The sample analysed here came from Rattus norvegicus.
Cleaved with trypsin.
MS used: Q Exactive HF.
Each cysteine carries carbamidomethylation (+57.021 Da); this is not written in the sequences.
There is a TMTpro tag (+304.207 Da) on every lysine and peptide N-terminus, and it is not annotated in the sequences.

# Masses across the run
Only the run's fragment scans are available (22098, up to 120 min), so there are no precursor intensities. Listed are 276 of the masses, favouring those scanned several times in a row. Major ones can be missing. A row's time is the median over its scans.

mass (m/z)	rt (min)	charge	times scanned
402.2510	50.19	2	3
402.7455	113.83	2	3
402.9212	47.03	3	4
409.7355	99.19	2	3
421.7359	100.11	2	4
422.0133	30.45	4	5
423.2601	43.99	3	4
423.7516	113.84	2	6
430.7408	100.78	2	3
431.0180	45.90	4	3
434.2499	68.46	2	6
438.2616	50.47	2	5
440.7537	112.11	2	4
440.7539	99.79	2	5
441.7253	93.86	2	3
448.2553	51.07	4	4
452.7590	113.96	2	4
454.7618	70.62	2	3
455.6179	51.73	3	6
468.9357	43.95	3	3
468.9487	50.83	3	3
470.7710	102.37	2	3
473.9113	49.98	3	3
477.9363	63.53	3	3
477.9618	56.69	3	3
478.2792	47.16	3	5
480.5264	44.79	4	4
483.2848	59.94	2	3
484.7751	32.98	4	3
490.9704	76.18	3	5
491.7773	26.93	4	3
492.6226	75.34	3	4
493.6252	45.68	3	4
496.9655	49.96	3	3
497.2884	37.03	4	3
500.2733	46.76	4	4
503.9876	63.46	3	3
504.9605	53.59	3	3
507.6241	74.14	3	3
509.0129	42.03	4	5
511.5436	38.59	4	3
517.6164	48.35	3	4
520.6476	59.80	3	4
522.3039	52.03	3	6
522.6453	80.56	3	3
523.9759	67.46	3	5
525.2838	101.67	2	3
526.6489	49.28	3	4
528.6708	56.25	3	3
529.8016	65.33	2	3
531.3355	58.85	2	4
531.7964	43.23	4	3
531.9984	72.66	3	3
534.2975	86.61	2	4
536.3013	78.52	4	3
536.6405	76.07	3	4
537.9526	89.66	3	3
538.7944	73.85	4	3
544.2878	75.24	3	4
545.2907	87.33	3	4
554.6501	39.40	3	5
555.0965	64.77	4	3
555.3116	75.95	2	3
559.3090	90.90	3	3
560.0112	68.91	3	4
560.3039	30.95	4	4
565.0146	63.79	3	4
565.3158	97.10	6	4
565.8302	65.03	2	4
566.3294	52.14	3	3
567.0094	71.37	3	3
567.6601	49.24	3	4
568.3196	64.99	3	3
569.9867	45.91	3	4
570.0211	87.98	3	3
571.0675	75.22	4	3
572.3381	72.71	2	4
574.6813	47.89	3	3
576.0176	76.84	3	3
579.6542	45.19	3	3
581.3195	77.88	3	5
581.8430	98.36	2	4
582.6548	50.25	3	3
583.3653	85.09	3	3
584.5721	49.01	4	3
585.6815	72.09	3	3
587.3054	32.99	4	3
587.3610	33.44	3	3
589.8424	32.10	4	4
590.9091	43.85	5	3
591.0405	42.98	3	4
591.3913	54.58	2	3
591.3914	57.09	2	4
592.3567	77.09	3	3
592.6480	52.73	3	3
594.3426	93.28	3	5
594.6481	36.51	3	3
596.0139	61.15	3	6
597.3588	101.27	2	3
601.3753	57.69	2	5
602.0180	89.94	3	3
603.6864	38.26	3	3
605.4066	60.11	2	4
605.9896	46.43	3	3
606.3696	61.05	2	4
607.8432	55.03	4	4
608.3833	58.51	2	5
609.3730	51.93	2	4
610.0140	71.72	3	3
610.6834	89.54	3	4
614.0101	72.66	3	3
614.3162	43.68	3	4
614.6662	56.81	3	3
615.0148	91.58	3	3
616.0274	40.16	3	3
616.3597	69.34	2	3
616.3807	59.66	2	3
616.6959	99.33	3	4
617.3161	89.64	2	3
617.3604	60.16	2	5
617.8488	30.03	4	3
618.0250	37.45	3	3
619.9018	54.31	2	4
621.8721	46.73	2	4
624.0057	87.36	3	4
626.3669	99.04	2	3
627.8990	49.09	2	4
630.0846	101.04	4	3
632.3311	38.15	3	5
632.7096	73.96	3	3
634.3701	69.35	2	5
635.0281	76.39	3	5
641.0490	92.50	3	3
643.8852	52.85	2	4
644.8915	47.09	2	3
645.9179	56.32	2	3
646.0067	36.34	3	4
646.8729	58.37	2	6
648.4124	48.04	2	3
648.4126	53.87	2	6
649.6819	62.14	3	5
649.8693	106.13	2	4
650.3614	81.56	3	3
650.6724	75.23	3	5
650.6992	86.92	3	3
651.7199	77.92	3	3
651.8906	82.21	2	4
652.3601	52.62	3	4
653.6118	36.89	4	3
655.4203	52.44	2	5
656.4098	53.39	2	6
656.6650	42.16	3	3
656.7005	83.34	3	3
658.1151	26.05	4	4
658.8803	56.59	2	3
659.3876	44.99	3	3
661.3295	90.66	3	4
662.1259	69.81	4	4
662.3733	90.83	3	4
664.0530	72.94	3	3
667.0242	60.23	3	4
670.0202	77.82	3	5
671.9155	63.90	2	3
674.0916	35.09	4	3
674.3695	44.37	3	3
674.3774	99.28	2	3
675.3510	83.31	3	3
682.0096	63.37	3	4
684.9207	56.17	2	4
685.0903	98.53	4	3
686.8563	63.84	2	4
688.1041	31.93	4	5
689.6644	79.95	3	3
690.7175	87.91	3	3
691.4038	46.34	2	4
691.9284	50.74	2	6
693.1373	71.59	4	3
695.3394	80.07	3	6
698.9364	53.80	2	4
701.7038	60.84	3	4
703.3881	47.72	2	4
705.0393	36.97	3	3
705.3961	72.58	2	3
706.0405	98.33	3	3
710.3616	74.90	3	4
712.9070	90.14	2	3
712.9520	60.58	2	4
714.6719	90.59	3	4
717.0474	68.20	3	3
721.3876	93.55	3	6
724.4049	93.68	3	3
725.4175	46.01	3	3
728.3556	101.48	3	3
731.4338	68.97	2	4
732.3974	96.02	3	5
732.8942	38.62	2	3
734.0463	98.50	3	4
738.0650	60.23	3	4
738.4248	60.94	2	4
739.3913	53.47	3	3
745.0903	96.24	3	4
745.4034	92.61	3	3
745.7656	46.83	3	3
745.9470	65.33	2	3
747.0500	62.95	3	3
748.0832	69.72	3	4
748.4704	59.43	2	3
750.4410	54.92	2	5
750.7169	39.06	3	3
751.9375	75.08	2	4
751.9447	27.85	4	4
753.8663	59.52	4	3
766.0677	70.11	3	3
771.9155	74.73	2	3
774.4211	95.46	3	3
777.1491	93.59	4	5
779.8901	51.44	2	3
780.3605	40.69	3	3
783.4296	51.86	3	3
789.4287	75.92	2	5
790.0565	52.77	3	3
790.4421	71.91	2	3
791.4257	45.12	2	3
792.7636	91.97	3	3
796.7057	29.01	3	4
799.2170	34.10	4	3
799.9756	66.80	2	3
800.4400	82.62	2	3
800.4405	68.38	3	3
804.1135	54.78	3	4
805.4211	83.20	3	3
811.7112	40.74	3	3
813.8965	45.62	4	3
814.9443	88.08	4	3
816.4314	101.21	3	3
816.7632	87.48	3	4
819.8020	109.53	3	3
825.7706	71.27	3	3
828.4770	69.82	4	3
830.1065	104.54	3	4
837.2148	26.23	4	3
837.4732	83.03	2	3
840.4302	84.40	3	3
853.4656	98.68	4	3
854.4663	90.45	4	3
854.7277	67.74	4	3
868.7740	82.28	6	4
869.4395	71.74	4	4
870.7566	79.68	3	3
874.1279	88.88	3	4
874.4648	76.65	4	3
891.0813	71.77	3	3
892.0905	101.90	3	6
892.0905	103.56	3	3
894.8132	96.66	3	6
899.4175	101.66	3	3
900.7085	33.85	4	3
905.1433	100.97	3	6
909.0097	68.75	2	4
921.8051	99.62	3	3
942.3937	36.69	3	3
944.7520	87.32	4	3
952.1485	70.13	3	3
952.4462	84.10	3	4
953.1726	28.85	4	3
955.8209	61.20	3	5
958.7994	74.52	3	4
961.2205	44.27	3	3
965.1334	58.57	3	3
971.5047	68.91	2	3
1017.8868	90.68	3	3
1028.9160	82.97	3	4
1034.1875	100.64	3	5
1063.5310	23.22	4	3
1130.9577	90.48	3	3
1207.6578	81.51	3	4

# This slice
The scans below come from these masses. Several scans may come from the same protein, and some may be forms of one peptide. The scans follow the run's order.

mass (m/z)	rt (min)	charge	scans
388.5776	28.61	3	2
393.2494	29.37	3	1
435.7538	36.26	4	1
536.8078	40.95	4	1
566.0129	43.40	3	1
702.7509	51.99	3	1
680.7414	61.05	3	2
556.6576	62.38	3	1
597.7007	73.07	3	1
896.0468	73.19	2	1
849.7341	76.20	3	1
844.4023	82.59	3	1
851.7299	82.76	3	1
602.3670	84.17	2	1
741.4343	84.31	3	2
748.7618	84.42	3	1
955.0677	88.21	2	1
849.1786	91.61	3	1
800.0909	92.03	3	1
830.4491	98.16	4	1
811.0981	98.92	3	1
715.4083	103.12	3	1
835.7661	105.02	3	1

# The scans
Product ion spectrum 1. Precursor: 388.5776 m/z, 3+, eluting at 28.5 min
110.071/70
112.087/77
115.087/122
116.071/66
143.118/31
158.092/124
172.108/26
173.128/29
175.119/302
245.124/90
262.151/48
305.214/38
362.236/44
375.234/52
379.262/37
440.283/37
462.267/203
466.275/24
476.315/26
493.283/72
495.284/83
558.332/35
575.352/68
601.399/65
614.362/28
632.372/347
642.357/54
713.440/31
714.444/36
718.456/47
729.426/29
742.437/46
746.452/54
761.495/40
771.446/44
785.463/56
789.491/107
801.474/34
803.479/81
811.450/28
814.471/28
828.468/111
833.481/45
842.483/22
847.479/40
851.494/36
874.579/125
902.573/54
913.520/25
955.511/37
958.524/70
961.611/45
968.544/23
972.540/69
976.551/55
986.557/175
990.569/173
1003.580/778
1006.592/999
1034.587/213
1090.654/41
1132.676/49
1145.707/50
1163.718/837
Peak assignments:
| m/z | ion |
|---|---|
| 175.119 | y1 |
| 262.151 | y2 |
| 375.234 | y3 |
| 462.267 | y4 |
| 575.352 | y5 |
| 632.372 | y6 |
| 362.236 | b1 |
| 789.491 | b5 |
| 902.573 | b6 |
| 158.092 | y1-NH3 |
| 245.124 | y2-NH3 |
| 614.362 | y6-H2O |
| 785.463 | y7-NH3 |
| 761.495 | a5 |
| 874.579 | a6 |
| 1163.718 | precursor |
| 112.087 | imm. R-NH3 |
| 305.214 | tag ion |
Call: GR(me)GLSLSR
Estimated confidence: high
From: Myelin basic protein (Mbp, P02688)

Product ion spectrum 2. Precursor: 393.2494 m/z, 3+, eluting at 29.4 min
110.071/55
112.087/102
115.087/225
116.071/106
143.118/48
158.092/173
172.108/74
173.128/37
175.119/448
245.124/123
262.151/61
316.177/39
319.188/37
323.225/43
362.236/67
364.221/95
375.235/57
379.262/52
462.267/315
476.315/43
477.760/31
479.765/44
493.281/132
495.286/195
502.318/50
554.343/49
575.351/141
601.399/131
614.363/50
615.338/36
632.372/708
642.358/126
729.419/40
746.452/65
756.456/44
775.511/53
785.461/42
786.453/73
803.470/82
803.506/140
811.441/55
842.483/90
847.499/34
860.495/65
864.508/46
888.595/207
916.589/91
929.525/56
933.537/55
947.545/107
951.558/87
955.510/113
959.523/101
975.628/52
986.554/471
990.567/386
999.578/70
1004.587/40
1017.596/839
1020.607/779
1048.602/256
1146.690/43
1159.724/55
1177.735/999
Against scan 1, this peptide measures about 14.02 Da heavier. Shared peaks include scan 1's b1, y1, y2, y3, y4, y5 and y6. Moved by the same mass: that scan's b5 to 803.506, b6 to 916.589.
Peak assignments:
| m/z | ion |
|---|---|
| 175.119 | y1 |
| 262.151 | y2 |
| 375.235 | y3 |
| 462.267 | y4 |
| 575.351 | y5 |
| 632.372 | y6 |
| 362.236 | b1 |
| 803.506 | b5 |
| 916.589 | b6 |
| 502.318 | b7++ |
| 158.092 | y1-NH3 |
| 245.124 | y2-NH3 |
| 614.363 | y6-H2O |
| 775.511 | a5 |
| 888.595 | a6 |
| 1177.735 | precursor |
| 112.087 | imm. R-NH3 |
Call: GR(me2)GLSLSR
Estimated confidence: high
From: Myelin basic protein (Mbp, P02688)

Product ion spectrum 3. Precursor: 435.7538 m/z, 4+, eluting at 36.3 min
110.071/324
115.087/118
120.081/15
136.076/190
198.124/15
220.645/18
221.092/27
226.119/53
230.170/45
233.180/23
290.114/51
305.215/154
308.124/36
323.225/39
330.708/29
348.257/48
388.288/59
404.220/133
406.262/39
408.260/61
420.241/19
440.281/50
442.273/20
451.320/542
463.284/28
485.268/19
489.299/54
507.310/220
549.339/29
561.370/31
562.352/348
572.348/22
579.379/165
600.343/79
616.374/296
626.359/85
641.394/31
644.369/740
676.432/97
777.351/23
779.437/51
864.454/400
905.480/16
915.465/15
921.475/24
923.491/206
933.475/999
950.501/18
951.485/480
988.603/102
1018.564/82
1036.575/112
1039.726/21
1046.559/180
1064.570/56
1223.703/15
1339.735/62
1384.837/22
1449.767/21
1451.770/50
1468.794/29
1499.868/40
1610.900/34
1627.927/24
Peak assignments:
| m/z | ion |
|---|---|
| 451.320 | y1 |
| 579.379 | y2 |
| 676.432 | y3 |
| 406.262 | b1 |
| 507.310 | b2 |
| 644.369 | b3 |
| 404.220 | b4++ |
| 864.454 | b5 |
| 951.485 | b6 |
| 1064.570 | b7 |
| 561.370 | y2-H2O |
| 562.352 | y2-NH3 |
| 489.299 | b2-H2O |
| 626.359 | b3-H2O |
| 933.475 | b6-H2O |
| 1046.559 | b7-H2O |
| 616.374 | a3 |
| 923.491 | a6 |
| 1036.575 | a7 |
| 198.124 | internal PQ-CO |
| 221.092 | internal YG |
| 226.119 | internal PQ |
| 290.114 | internal YGS-H2O |
| 308.124 | internal YGS |
| 110.071 | imm. H |
| 136.076 | imm. Y |
| 305.215 | tag ion |
Call: TTHYGSLPQK
Estimated confidence: very high
From: Myelin basic protein (Mbp, P02688)

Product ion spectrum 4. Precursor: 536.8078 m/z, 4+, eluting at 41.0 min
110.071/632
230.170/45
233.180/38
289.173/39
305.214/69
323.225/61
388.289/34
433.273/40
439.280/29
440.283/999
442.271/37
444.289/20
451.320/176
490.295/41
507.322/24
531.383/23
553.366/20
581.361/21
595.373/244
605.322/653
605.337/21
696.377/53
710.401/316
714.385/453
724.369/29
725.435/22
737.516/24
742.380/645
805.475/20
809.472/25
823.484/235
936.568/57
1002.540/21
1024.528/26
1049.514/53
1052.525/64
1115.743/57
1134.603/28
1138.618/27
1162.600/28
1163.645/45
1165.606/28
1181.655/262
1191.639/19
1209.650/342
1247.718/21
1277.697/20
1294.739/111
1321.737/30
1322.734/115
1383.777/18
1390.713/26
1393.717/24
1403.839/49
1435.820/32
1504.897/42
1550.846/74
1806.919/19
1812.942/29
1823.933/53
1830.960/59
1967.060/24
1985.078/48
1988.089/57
Peak assignments:
| m/z | ion |
|---|---|
| 451.320 | y1 |
| 1403.839 | y9 |
| 1209.650 | b8 |
| 1322.734 | b9 |
| 1435.820 | b10 |
| 1191.639 | b8-H2O |
| 1181.655 | a8 |
| 1294.739 | a9 |
| 305.214 | tag ion |
Call: DSFSQLINLLEEK
Estimated confidence: high
From: ADP-ribosylation factor like GTPase 15 (Arl15, A0ABK0LJG8)

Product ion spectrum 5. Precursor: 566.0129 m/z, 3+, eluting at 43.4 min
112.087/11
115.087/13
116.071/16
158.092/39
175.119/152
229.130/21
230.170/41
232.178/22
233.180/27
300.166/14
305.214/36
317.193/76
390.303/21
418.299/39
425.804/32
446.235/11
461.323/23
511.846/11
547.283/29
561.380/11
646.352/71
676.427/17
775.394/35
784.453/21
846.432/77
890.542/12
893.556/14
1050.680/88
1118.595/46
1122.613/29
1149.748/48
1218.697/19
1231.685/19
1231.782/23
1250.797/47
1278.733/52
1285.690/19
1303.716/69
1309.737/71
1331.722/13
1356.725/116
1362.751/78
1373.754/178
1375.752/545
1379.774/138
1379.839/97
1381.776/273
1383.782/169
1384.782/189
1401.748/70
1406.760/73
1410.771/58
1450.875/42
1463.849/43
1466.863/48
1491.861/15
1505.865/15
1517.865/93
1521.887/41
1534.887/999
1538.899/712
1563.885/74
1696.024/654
Peak assignments:
| m/z | ion |
|---|---|
| 175.119 | y1 |
| 317.193 | y3 |
| 446.235 | y4 |
| 547.283 | y5 |
| 646.352 | y6 |
| 775.394 | y7 |
| 846.432 | y8 |
| 1278.733 | y9 |
| 418.299 | b1 |
| 425.804 | b2++ |
| 461.323 | b3++ |
| 1050.680 | b4 |
| 1149.748 | b5 |
| 1250.797 | b6 |
| 1379.839 | b7 |
| 1450.875 | b8 |
| 158.092 | y1-NH3 |
| 229.130 | y2-NH3 |
| 300.166 | y3-NH3 |
| 390.303 | a1 |
| 1696.024 | precursor |
| 112.087 | imm. R-NH3 |
| 305.214 | tag ion |
Call: LKAEVTEAAR
Estimated confidence: very high
From: Plectin (Plec, P30427)

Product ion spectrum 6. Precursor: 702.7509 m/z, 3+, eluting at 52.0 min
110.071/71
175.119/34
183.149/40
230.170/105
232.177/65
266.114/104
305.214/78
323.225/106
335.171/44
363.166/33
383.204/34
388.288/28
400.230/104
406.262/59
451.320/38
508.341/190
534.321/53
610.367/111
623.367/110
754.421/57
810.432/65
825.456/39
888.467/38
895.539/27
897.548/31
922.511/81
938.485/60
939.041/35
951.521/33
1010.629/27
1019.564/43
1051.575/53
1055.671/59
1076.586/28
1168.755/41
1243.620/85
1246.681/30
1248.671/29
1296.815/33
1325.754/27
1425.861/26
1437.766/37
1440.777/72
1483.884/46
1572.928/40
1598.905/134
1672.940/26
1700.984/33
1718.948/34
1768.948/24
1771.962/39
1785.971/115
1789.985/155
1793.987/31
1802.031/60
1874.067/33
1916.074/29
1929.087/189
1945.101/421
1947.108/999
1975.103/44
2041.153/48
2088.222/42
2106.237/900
Peak assignments:
| m/z | ion |
|---|---|
| 451.320 | y1 |
| 508.341 | y2 |
| 623.367 | y3 |
| 1055.671 | y4 |
| 1168.755 | y5 |
| 1296.815 | y6 |
| 1425.861 | y7 |
| 1572.928 | y8 |
| 1700.984 | y9 |
| 406.262 | b1 |
| 534.321 | b2 |
| 810.432 | b4 |
| 938.485 | b5 |
| 1051.575 | b6 |
| 1483.884 | b7 |
| 1598.905 | b8 |
| 2106.237 | precursor |
| 305.214 | tag ion |
Call: TQFEQLKDGK
Estimated confidence: very high
From: Plectin (Plec, P30427)

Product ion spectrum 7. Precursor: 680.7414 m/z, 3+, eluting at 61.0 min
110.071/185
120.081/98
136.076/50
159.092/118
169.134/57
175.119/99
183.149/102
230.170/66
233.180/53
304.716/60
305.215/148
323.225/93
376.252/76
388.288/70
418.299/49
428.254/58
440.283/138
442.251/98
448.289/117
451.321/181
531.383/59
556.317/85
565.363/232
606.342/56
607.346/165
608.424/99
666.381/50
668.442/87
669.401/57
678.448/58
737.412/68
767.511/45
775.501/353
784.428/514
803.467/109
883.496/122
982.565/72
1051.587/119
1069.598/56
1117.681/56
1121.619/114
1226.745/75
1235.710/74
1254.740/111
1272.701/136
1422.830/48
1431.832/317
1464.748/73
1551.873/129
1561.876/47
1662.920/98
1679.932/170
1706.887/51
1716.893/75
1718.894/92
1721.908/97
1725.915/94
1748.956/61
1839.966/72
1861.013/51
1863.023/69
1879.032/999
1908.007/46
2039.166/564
Peak assignments:
| m/z | ion |
|---|---|
| 451.321 | y1 |
| 565.363 | y2 |
| 678.448 | y3 |
| 775.501 | y4 |
| 556.317 | b2 |
| 669.401 | b3 |
| 784.428 | b4 |
| 883.496 | b5 |
| 442.251 | b5++ |
| 982.565 | b6 |
| 1069.598 | b7 |
| 1051.587 | b7-H2O |
| 110.071 | imm. H |
| 305.215 | tag ion |
Call: HNLDVVSPVPINK
Estimated confidence: very high
From: Rho GTPase-activating protein 5 (Arhgap5, A6HBI5)

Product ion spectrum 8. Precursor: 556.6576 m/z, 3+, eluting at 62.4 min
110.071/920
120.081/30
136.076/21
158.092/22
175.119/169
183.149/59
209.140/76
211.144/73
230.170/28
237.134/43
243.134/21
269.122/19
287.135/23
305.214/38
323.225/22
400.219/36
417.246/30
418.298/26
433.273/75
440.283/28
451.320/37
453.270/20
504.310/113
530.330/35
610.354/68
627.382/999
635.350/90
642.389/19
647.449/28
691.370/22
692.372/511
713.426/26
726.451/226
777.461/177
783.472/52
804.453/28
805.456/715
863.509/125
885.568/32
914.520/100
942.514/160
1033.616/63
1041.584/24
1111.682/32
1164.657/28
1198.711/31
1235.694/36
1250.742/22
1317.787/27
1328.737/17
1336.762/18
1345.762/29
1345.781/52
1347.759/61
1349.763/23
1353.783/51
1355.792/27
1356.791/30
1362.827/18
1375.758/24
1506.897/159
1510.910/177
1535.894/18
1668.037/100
Peak assignments:
| m/z | ion |
|---|---|
| 175.119 | y1 |
| 417.246 | y3 |
| 530.330 | y4 |
| 627.382 | y5 |
| 726.451 | y6 |
| 863.509 | y7 |
| 1033.616 | y9 |
| 1164.657 | y10 |
| 1235.694 | y11 |
| 433.273 | b1 |
| 504.310 | b2 |
| 635.350 | b3 |
| 692.372 | b4 |
| 805.456 | b5 |
| 942.514 | b6 |
| 1041.584 | b7 |
| 158.092 | y1-NH3 |
| 287.135 | y2-NH3 |
| 400.219 | y3-NH3 |
| 610.354 | y5-NH3 |
| 777.461 | a5 |
| 914.520 | a6 |
| 183.149 | internal PI-CO |
| 209.140 | internal HV-CO |
| 211.144 | internal PI |
| 237.134 | internal HV |
| 243.134 | internal IE |
| 453.270 | internal PIIE |
| 110.071 | imm. H |
| 305.214 | tag ion |
Call: QAMGLHVPIIER
Estimated confidence: very high
From: Inositol polyphosphate-5-phosphatase F (Inpp5f, A0A8I5ZLP4)

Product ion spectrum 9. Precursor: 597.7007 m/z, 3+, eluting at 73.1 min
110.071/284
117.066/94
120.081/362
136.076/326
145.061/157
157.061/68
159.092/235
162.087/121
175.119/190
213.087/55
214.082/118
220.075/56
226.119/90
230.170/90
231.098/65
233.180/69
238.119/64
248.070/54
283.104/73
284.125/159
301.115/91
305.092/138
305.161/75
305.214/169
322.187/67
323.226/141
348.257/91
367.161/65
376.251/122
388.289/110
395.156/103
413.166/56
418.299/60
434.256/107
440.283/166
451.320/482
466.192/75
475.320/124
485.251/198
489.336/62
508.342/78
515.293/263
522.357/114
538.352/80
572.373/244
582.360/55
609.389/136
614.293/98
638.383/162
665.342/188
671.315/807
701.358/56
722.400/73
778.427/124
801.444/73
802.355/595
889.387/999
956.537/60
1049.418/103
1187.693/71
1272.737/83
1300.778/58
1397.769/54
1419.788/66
Peak assignments:
| m/z | ion |
|---|---|
| 451.320 | y1 |
| 538.352 | y2 |
| 609.389 | y3 |
| 376.251 | b1 |
| 572.373 | b3 |
| 956.537 | b7 |
| 1300.778 | y10-H2O |
| 348.257 | a1 |
| 305.214 | tag ion |
Call: APVPASELLASK
Estimated confidence: high
From: Plectin (Plec, P30427)

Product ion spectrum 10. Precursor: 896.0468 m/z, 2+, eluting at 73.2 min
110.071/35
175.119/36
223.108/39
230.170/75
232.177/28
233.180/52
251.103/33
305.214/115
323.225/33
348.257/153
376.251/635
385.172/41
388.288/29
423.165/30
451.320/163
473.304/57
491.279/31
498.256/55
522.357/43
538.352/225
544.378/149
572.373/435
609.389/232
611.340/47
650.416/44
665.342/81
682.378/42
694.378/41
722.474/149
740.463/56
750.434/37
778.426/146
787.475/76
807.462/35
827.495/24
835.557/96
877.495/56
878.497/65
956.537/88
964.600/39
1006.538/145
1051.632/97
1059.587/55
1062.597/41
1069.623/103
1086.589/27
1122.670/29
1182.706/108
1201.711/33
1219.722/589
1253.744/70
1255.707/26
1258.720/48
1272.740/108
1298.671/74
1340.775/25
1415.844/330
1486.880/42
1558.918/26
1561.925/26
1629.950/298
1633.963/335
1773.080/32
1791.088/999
The same neutral mass as scan 9, at another charge and at about the same time. Recurring here: that scan's b1, b3, b7, y1, y2 and y3.
Peak assignments:
| m/z | ion |
|---|---|
| 451.320 | y1 |
| 538.352 | y2 |
| 609.389 | y3 |
| 722.474 | y4 |
| 835.557 | y5 |
| 964.600 | y6 |
| 1051.632 | y7 |
| 1122.670 | y8 |
| 1219.722 | y9 |
| 1415.844 | y11 |
| 376.251 | b1 |
| 473.304 | b2 |
| 572.373 | b3 |
| 740.463 | b5 |
| 827.495 | b6 |
| 956.537 | b7 |
| 1069.623 | b8 |
| 1182.706 | b9 |
| 1253.744 | b10 |
| 1340.775 | b11 |
| 1201.711 | y9-H2O |
| 348.257 | a1 |
| 544.378 | a3 |
| 1791.088 | precursor |
| 385.172 | internal PASE |
| 498.256 | internal PASEL |
| 611.340 | internal PASELL |
| 305.214 | tag ion |
Call: APVPASELLASK
Estimated confidence: very high
From: Plectin (Plec, P30427)

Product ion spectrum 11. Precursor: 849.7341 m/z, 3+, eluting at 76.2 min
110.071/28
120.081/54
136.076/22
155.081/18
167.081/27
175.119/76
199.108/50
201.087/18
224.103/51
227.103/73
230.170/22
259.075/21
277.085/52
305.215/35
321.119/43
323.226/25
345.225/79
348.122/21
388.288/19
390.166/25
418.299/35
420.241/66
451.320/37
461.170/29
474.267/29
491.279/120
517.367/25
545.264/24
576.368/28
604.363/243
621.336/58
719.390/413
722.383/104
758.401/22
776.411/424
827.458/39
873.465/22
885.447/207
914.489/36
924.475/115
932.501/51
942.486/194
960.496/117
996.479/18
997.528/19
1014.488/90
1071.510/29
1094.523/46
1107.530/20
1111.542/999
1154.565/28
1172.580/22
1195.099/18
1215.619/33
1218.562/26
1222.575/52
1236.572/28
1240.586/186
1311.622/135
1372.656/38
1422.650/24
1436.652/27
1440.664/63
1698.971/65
Peak assignments:
| m/z | ion |
|---|---|
| 175.119 | y1 |
| 345.225 | y3 |
| 474.267 | y4 |
| 621.336 | y5 |
| 722.383 | y6 |
| 885.447 | y7 |
| 1014.488 | y8 |
| 1111.542 | y9 |
| 1240.586 | y10 |
| 1311.622 | y11 |
| 1440.664 | y12 |
| 420.241 | b1 |
| 491.279 | b2 |
| 604.363 | b3 |
| 719.390 | b4 |
| 776.411 | b5 |
| 873.465 | b6 |
| 960.496 | b7 |
| 1107.530 | b8 |
| 1236.572 | b9 |
| 1436.652 | b11 |
| 996.479 | y8-H2O |
| 1094.523 | y9-NH3 |
| 1222.575 | y10-H2O |
| 1422.650 | y12-H2O |
| 758.401 | b5-H2O |
| 942.486 | b7-H2O |
| 1172.580 | b9-CH4SO |
| 1218.562 | b9-H2O |
| 1372.656 | b11-CH4SO |
| 576.368 | a3 |
| 932.501 | a7 |
| 155.081 | internal GP |
| 199.108 | internal EP-CO |
| 201.087 | internal EA |
| 227.103 | internal EP |
| 259.075 | internal M(ox)E-H2O |
| 277.085 | internal M(ox)E |
| 348.122 | internal M(ox)EA |
| 390.166 | internal PEY |
| 461.170 | internal PSM(ox)E |
| 120.081 | imm. F |
| 136.076 | imm. Y |
| 305.215 | tag ion |
Call: DALDGPSM(ox)EAEPEYTFEGLR
Estimated confidence: very high
From: Plectin (Plec, P30427)

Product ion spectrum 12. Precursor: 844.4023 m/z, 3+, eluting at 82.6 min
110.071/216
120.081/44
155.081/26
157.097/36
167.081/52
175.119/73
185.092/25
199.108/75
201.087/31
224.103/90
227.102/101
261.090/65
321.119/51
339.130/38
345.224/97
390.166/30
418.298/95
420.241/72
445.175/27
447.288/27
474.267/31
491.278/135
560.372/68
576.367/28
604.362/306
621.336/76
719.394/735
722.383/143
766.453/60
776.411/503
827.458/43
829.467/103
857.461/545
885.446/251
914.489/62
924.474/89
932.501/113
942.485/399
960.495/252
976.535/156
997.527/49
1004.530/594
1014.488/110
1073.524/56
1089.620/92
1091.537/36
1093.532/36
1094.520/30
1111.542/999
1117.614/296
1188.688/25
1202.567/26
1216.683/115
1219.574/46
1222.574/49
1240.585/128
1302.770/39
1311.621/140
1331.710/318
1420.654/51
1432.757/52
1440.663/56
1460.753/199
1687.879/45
Against scan 11, this peptide measures about 16.00 Da lighter. Shared peaks include that scan's y5, y6, y7, y8, y9, y10, y11 and y12. Moved by the same mass: scan 11's b8 to 1091.537, b11 to 1420.654.
Peak assignments:
| m/z | ion |
|---|---|
| 175.119 | y1 |
| 345.224 | y3 |
| 474.267 | y4 |
| 621.336 | y5 |
| 722.383 | y6 |
| 885.446 | y7 |
| 1014.488 | y8 |
| 1111.542 | y9 |
| 1240.585 | y10 |
| 1311.621 | y11 |
| 1440.663 | y12 |
| 420.241 | b1 |
| 491.278 | b2 |
| 604.362 | b3 |
| 719.394 | b4 |
| 776.411 | b5 |
| 960.495 | b7 |
| 1091.537 | b8 |
| 1420.654 | b11 |
| 1093.532 | y9-H2O |
| 1094.520 | y9-NH3 |
| 1222.574 | y10-H2O |
| 942.485 | b7-H2O |
| 1073.524 | b8-H2O |
| 1202.567 | b9-H2O |
| 576.367 | a3 |
| 932.501 | a7 |
| 155.081 | internal GP |
| 157.097 | internal PS-CO |
| 167.081 | internal PS-H2O |
| 185.092 | internal PS |
| 199.108 | internal EP-CO |
| 201.087 | internal EA |
| 227.102 | internal EP |
| 261.090 | internal ME |
| 390.166 | internal PEY |
| 445.175 | internal PSME |
| 120.081 | imm. F |
Call: DALDGPSMEAEPEYTFEGLR
Estimated confidence: very high
From: Plectin (Plec, P30427)

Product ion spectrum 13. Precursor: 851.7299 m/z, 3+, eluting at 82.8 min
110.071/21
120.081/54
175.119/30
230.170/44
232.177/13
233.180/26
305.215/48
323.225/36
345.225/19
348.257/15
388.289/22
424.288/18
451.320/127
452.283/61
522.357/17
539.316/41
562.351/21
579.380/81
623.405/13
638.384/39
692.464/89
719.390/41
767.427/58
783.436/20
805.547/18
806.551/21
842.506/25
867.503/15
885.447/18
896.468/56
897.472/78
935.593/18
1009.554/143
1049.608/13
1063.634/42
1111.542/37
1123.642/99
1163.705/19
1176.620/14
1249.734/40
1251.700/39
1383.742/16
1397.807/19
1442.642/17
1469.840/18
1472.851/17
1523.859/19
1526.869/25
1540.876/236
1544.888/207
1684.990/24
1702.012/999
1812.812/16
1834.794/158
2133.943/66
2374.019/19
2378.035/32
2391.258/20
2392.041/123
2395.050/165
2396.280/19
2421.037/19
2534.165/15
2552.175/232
Peak assignments:
| m/z | ion |
|---|---|
| 175.119 | y1 |
| 345.225 | y3 |
| 885.447 | y7 |
| 1111.542 | y9 |
| 1834.794 | y16 |
| 2133.943 | y19 |
| 719.390 | b4 |
| 1442.642 | b11 |
| 120.081 | imm. F |
| 305.215 | tag ion |
Call: DALDGPSMEAEPEYTFEGLR and a sodium ion in place of a proton (+21.982 Da), position not fixed by the fragments
Estimated confidence: low
From: Plectin (Plec, P30427), if the peptide is right

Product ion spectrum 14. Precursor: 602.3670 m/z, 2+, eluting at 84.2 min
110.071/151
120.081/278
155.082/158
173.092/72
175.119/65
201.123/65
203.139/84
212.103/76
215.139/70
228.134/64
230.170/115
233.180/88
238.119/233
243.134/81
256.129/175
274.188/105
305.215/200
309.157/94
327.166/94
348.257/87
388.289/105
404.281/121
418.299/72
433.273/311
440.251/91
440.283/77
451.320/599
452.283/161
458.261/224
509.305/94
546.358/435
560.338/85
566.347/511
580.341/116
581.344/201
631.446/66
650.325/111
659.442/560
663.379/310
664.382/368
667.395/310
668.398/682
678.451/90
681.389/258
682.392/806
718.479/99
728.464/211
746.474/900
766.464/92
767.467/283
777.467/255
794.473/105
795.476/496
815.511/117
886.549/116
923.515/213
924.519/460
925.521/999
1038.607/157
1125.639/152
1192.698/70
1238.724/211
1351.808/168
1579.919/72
Peak assignments:
| m/z | ion |
|---|---|
| 203.139 | y2 |
| 458.261 | y5 |
| 433.273 | b1 |
| 546.358 | b2 |
| 659.442 | b3 |
| 746.474 | b4 |
| 440.251 | y5-H2O |
| 728.464 | b4-H2O |
| 631.446 | a3 |
| 718.479 | a4 |
| 238.119 | internal PGT-H2O |
| 256.129 | internal PGT |
| 327.166 | internal PGTA |
| 305.215 | tag ion |
Call: QLLSPGTAL
Estimated confidence: high
From: Plectin (Plec, P30427)

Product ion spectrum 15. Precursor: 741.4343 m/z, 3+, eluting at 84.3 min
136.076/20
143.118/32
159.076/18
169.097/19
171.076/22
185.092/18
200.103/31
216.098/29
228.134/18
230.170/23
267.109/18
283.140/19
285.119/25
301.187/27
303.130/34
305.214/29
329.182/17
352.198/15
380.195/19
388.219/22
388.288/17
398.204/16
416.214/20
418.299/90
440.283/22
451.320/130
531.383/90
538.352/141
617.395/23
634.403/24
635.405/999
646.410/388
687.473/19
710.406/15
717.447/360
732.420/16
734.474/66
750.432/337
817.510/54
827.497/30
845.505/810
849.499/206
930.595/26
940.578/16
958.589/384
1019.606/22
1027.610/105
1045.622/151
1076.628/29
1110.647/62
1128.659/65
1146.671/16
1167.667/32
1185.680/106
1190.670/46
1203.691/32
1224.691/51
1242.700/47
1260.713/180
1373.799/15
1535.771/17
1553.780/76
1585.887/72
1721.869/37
Peak assignments:
| m/z | ion |
|---|---|
| 451.320 | y1 |
| 538.352 | y2 |
| 635.405 | y3 |
| 750.432 | y4 |
| 849.499 | y5 |
| 1019.606 | y7 |
| 1076.628 | y8 |
| 418.299 | b1 |
| 531.383 | b2 |
| 646.410 | b3 |
| 717.447 | b4 |
| 845.505 | b5 |
| 958.589 | b6 |
| 1045.622 | b7 |
| 1146.671 | b8 |
| 1203.691 | b9 |
| 1260.713 | b10 |
| 1373.799 | b11 |
| 617.395 | y3-H2O |
| 732.420 | y4-H2O |
| 827.497 | b5-H2O |
| 940.578 | b6-H2O |
| 1027.610 | b7-H2O |
| 1128.659 | b8-H2O |
| 1185.680 | b9-H2O |
| 1242.700 | b10-H2O |
| 817.510 | a5 |
| 930.595 | a6 |
| 159.076 | internal TG |
| 185.092 | internal PS |
| 200.103 | internal AQ |
| 216.098 | internal TGG |
| 228.134 | internal GGI |
| 303.130 | internal STGG |
| 329.182 | internal QLS |
| 305.214 | tag ion |
Call: LLDAQLSTGGIVDPSK
Estimated confidence: very high
From: Plectin (Plec, P30427)

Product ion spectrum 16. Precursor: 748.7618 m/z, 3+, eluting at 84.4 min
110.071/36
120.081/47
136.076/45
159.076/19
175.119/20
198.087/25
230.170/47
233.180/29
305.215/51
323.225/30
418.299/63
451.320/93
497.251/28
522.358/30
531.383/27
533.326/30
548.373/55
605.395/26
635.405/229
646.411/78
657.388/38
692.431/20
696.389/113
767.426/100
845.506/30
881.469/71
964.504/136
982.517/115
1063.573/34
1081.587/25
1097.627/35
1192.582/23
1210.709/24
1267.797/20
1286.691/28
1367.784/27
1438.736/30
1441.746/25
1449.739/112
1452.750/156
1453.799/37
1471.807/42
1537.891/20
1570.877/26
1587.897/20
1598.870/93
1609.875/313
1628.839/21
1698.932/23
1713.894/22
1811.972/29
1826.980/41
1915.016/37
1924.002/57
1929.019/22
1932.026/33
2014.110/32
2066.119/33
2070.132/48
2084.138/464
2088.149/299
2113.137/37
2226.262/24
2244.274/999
Peak assignments:
| m/z | ion |
|---|---|
| 451.320 | y1 |
| 635.405 | y3 |
| 1286.691 | y10 |
| 1598.870 | y13 |
| 1713.894 | y14 |
| 1826.980 | y15 |
| 418.299 | b1 |
| 531.383 | b2 |
| 646.411 | b3 |
| 845.506 | b5 |
| 1609.875 | b13 |
| 1081.587 | y8-NH3 |
| 2244.274 | precursor |
| 305.215 | tag ion |
Call: LLDAQLSTGGIVDPSK + a sodium ion in place of a proton (+21.982 Da) (site open)
Estimated confidence: low
From: Plectin (Plec, P30427), if the peptide is right

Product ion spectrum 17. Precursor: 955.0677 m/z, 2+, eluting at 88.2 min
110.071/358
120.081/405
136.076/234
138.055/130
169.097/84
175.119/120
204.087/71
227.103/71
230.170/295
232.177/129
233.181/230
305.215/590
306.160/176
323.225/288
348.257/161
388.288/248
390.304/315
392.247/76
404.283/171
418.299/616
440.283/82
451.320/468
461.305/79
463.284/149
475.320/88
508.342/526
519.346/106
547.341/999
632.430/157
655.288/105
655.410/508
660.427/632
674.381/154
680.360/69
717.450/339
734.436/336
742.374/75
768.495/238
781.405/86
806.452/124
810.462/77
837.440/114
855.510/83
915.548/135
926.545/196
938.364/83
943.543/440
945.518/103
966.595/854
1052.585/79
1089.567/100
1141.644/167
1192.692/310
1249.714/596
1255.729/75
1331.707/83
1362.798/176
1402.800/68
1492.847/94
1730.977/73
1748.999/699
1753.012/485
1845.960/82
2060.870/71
Peak assignments:
| m/z | ion |
|---|---|
| 451.320 | y1 |
| 508.342 | y2 |
| 655.410 | y3 |
| 768.495 | y4 |
| 966.595 | y6 |
| 1192.692 | y8 |
| 1249.714 | y9 |
| 1362.798 | y10 |
| 418.299 | b1 |
| 547.341 | b2 |
| 660.427 | b3 |
| 717.450 | b4 |
| 943.543 | b6 |
| 1141.644 | b8 |
| 390.304 | a1 |
| 519.346 | a2 |
| 632.430 | a3 |
| 915.548 | a6 |
| 227.103 | internal PE |
| 120.081 | imm. F |
| 305.215 | tag ion |
Call: IEIGPEPTLFGK
Estimated confidence: very high
From: Inositol polyphosphate-5-phosphatase F (Inpp5f, A0A8I5ZLP4)

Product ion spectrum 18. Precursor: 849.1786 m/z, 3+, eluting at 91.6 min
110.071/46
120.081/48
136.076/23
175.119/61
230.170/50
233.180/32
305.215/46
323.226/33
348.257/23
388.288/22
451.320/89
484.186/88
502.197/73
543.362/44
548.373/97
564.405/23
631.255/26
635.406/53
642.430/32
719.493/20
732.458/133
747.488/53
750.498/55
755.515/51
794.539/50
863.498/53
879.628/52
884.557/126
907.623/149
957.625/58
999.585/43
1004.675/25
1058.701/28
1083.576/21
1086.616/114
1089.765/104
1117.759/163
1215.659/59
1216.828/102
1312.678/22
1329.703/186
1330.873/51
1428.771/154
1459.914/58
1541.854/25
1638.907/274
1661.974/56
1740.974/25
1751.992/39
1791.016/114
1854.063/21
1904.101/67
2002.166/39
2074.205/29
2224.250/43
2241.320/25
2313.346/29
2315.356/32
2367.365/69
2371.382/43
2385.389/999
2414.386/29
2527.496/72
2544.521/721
Peak assignments:
| m/z | ion |
|---|---|
| 175.119 | y1 |
| 543.362 | y5 |
| 642.430 | y6 |
| 755.515 | y7 |
| 884.557 | y8 |
| 999.585 | y9 |
| 1086.616 | y10 |
| 1215.659 | y11 |
| 1329.703 | y12 |
| 1428.771 | y13 |
| 1541.854 | y14 |
| 1638.907 | y15 |
| 1751.992 | y16 |
| 794.539 | b2 |
| 907.623 | b3 |
| 1004.675 | b4 |
| 1117.759 | b5 |
| 1216.828 | b6 |
| 1330.873 | b7 |
| 1459.914 | b8 |
| 1661.974 | b10 |
| 1791.016 | b11 |
| 1904.101 | b12 |
| 2074.205 | b14 |
| 1312.678 | y12-NH3 |
| 879.628 | a3 |
| 1089.765 | a5 |
| 305.215 | tag ion |
Call: GKLPIVNESDELVAIIAR
Estimated confidence: very high
From: Inosine-5'-monophosphate dehydrogenase 2 (Impdh2, E9PU28)

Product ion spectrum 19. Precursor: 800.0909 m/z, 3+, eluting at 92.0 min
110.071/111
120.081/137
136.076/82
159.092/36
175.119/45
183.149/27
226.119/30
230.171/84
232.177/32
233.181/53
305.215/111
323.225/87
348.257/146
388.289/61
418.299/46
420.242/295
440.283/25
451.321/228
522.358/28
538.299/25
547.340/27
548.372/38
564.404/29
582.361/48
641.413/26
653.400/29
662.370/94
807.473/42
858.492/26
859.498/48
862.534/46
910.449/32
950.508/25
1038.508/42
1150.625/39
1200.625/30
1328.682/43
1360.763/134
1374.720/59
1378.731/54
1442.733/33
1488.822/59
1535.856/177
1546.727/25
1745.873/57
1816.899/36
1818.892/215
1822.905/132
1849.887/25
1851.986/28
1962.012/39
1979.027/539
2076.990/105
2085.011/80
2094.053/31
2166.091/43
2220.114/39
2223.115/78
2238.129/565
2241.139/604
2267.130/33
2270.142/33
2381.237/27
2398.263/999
Peak assignments: -
Call: not identified

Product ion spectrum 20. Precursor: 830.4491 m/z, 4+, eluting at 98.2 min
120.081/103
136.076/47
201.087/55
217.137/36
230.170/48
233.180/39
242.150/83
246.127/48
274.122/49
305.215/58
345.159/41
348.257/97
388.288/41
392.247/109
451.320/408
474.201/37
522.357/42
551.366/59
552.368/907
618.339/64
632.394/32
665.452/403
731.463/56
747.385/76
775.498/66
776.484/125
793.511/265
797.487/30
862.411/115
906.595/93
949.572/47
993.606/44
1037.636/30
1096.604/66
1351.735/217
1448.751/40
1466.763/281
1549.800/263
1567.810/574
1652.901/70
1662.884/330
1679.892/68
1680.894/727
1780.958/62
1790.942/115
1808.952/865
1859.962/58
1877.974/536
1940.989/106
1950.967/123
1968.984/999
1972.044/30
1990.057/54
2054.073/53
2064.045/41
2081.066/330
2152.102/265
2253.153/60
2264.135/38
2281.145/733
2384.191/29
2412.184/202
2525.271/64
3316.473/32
Peak assignments:
| m/z | ion |
|---|---|
| 451.320 | y1 |
| 552.368 | y2 |
| 665.452 | y3 |
| 793.511 | y4 |
| 906.595 | y5 |
| 1037.636 | y6 |
| 392.247 | b1 |
| 618.339 | b3 |
| 747.385 | b4 |
| 862.411 | b5 |
| 1351.735 | b7 |
| 1466.763 | b8 |
| 1567.810 | b9 |
| 1680.894 | b10 |
| 1808.952 | b11 |
| 1968.984 | b12 |
| 775.498 | y4-H2O |
| 776.484 | y4-NH3 |
| 1448.751 | b8-H2O |
| 1549.800 | b9-H2O |
| 1662.884 | b10-H2O |
| 1790.942 | b11-H2O |
| 1950.967 | b12-H2O |
| 2064.045 | b13-H2O |
| 2264.135 | b15-H2O |
| 1652.901 | a10 |
| 1780.958 | a11 |
| 1940.989 | a12 |
| 201.087 | internal AE |
| 242.150 | internal LQ |
| 246.127 | internal CI-CO |
| 274.122 | internal CI |
| 345.159 | internal CIA |
| 474.201 | internal CIAE |
| 305.215 | tag ion |
Call: SPEEDGKDTLQCIAEMLQITK
Estimated confidence: very high
From: Inositol polyphosphate-5-phosphatase F (Inpp5f, A0A8I5ZLP4)

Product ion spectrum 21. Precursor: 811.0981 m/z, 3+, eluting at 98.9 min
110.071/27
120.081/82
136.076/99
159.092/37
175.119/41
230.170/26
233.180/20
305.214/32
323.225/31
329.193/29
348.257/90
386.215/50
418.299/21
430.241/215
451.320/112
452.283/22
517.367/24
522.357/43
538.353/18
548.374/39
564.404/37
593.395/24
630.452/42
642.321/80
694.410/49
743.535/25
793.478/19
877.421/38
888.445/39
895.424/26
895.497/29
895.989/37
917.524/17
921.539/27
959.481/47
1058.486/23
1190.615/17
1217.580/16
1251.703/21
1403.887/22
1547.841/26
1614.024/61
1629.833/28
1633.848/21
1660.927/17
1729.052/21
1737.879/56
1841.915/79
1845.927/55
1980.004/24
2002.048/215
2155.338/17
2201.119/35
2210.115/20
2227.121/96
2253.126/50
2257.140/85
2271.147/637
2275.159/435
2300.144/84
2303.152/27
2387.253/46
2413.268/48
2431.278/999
Peak assignments: -
Call: unidentified

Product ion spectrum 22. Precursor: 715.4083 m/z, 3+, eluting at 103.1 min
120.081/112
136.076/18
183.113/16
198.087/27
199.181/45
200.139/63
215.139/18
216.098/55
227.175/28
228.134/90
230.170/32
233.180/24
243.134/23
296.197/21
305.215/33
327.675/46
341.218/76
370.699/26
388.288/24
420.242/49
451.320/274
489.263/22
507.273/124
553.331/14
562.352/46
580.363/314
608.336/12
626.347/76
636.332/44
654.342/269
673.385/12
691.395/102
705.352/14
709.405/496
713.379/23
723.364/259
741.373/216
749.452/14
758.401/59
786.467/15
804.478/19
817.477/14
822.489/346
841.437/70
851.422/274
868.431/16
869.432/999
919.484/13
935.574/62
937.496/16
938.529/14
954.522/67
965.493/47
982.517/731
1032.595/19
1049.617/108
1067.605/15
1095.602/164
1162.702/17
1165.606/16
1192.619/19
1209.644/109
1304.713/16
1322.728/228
Same neutral mass as scan 4, at another charge, but 62 min later. Shared peaks include scan 4's b8, b9 and y1.
Peak assignments:
| m/z | ion |
|---|---|
| 451.320 | y1 |
| 580.363 | y2 |
| 709.405 | y3 |
| 822.489 | y4 |
| 935.574 | y5 |
| 1049.617 | y6 |
| 1162.702 | y7 |
| 420.242 | b1 |
| 507.273 | b2 |
| 654.342 | b3 |
| 741.373 | b4 |
| 869.432 | b5 |
| 982.517 | b6 |
| 1095.602 | b7 |
| 1209.644 | b8 |
| 1322.728 | b9 |
| 562.352 | y2-H2O |
| 691.395 | y3-H2O |
| 804.478 | y4-H2O |
| 1032.595 | y6-NH3 |
| 489.263 | b2-H2O |
| 636.332 | b3-H2O |
| 723.364 | b4-H2O |
| 851.422 | b5-H2O |
| 965.493 | b6-NH3 |
| 1192.619 | b8-NH3 |
| 1304.713 | b9-H2O |
| 626.347 | a3 |
| 713.379 | a4 |
| 841.437 | a5 |
| 954.522 | a6 |
| 1067.605 | a7 |
| 198.087 | internal SQ-H2O |
| 199.181 | internal LI-CO |
| 200.139 | internal IN-CO |
| 215.139 | internal LE-CO |
| 216.098 | internal SQ |
| 227.175 | internal LI |
| 228.134 | internal IN |
| 243.134 | internal LE |
| 341.218 | internal LIN |
| 120.081 | imm. F |
| 305.215 | tag ion |
Call: DSFSQLINLLEEK
Estimated confidence: very high
From: ADP-ribosylation factor like GTPase 15 (Arl15, A0ABK0LJG8)

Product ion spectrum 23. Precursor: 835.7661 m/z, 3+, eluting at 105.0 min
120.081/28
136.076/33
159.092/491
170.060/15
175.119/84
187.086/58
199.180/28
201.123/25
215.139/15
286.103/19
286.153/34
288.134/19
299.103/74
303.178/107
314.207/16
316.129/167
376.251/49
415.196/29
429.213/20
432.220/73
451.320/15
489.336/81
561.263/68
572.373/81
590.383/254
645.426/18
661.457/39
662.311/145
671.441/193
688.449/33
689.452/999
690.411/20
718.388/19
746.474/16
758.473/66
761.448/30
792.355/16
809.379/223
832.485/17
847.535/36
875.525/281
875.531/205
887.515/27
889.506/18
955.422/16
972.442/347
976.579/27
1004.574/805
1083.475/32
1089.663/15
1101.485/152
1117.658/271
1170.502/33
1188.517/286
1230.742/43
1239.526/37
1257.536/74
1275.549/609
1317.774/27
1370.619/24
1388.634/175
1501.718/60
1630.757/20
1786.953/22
Peak assignments:
| m/z | ion |
|---|---|
| 175.119 | y1 |
| 303.178 | y2 |
| 432.220 | y3 |
| 561.263 | y4 |
| 662.311 | y5 |
| 809.379 | y6 |
| 972.442 | y7 |
| 1101.485 | y8 |
| 1188.517 | y9 |
| 1275.549 | y10 |
| 1388.634 | y11 |
| 1501.718 | y12 |
| 1630.757 | y13 |
| 376.251 | b1 |
| 489.336 | b2 |
| 590.383 | b3 |
| 689.452 | b4 |
| 875.531 | b5 |
| 1004.574 | b6 |
| 1117.658 | b7 |
| 1230.742 | b8 |
| 1317.774 | b9 |
| 286.153 | y2-NH3 |
| 415.196 | y3-NH3 |
| 792.355 | y6-NH3 |
| 955.422 | y7-NH3 |
| 1083.475 | y8-H2O |
| 1170.502 | y9-H2O |
| 1257.536 | y10-H2O |
| 1370.619 | y11-H2O |
| 572.373 | b3-H2O |
| 671.441 | b4-H2O |
| 661.457 | a4 |
| 847.535 | a5 |
| 976.579 | a6 |
| 1089.663 | a7 |
| 201.123 | internal TV |
| 215.139 | internal LT |
| 288.134 | internal WE-CO |
| 314.207 | internal LTV |
| 316.129 | internal WE |
| 429.213 | internal WEL |
| 120.081 | imm. F |
| 136.076 | imm. Y |
| 159.092 | imm. W |
Call: ALTVWELISSEYFTEEQR
Estimated confidence: very high
From: Plectin (Plec, P30427)

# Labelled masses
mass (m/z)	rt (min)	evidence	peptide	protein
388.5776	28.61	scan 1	GR(me)GLSLSR	Mbp
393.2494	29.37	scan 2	GR(me2)GLSLSR	Mbp
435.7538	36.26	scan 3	TTHYGSLPQK	Mbp
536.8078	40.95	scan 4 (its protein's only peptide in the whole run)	DSFSQLINLLEEK	Arl15 (rests on one peptide)
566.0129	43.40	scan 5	LKAEVTEAAR	Plec
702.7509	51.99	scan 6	TQFEQLKDGK	Plec
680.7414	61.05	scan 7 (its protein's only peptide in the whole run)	HNLDVVSPVPINK	Arhgap5 (rests on one peptide)
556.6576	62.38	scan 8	QAMGLHVPIIER	Inpp5f
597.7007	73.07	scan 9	APVPASELLASK	Plec
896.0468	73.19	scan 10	APVPASELLASK	Plec
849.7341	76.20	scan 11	DALDGPSM(ox)EAEPEYTFEGLR	Plec
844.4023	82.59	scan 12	DALDGPSMEAEPEYTFEGLR	Plec
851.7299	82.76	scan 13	DALDGPSMEAEPEYTFEGLR and a sodium ion in place of a proton (+21.982 Da), position not fixed by the fragments (only a guess)	Plec, if the peptide is right
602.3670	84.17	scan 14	QLLSPGTAL	Plec
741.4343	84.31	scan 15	LLDAQLSTGGIVDPSK	Plec
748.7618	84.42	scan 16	LLDAQLSTGGIVDPSK + a sodium ion in place of a proton (+21.982 Da) (site open) (only a guess)	Plec, if the peptide is right
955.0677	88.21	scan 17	IEIGPEPTLFGK	Inpp5f
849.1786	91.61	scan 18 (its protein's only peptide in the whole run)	GKLPIVNESDELVAIIAR	Impdh2 (rests on one peptide)
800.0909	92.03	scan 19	no label	-
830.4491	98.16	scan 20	SPEEDGKDTLQCIAEMLQITK	Inpp5f
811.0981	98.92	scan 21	no label	-
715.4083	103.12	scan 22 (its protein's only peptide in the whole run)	DSFSQLINLLEEK	Arl15 (rests on one peptide)
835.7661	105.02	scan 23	ALTVWELISSEYFTEEQR	Plec

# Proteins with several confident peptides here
- Scans 1, 2 and 3: 2 peptides of Myelin basic protein (Mbp, P02688). These scans cover residues 91-100 and 130-137 of its 195 residues.
- Scans 5, 6, 9, 10, 11, 12, 14, 15 and 23: 7 peptides of Plectin (Plec, P30427). These scans cover residues 2352-2361, 2771-2790, 2859-2867, 3273-3288, 3390-3407, 3450-3461 and 3466-3475 of its 4687 residues. Scans 13 and 16 may belong here too.
- Scans 8, 17 and 20: 3 peptides of Inositol polyphosphate-5-phosphatase F (Inpp5f, A0A8I5ZLP4). These scans cover residues 684-695 and 723-755 of its 1140 residues.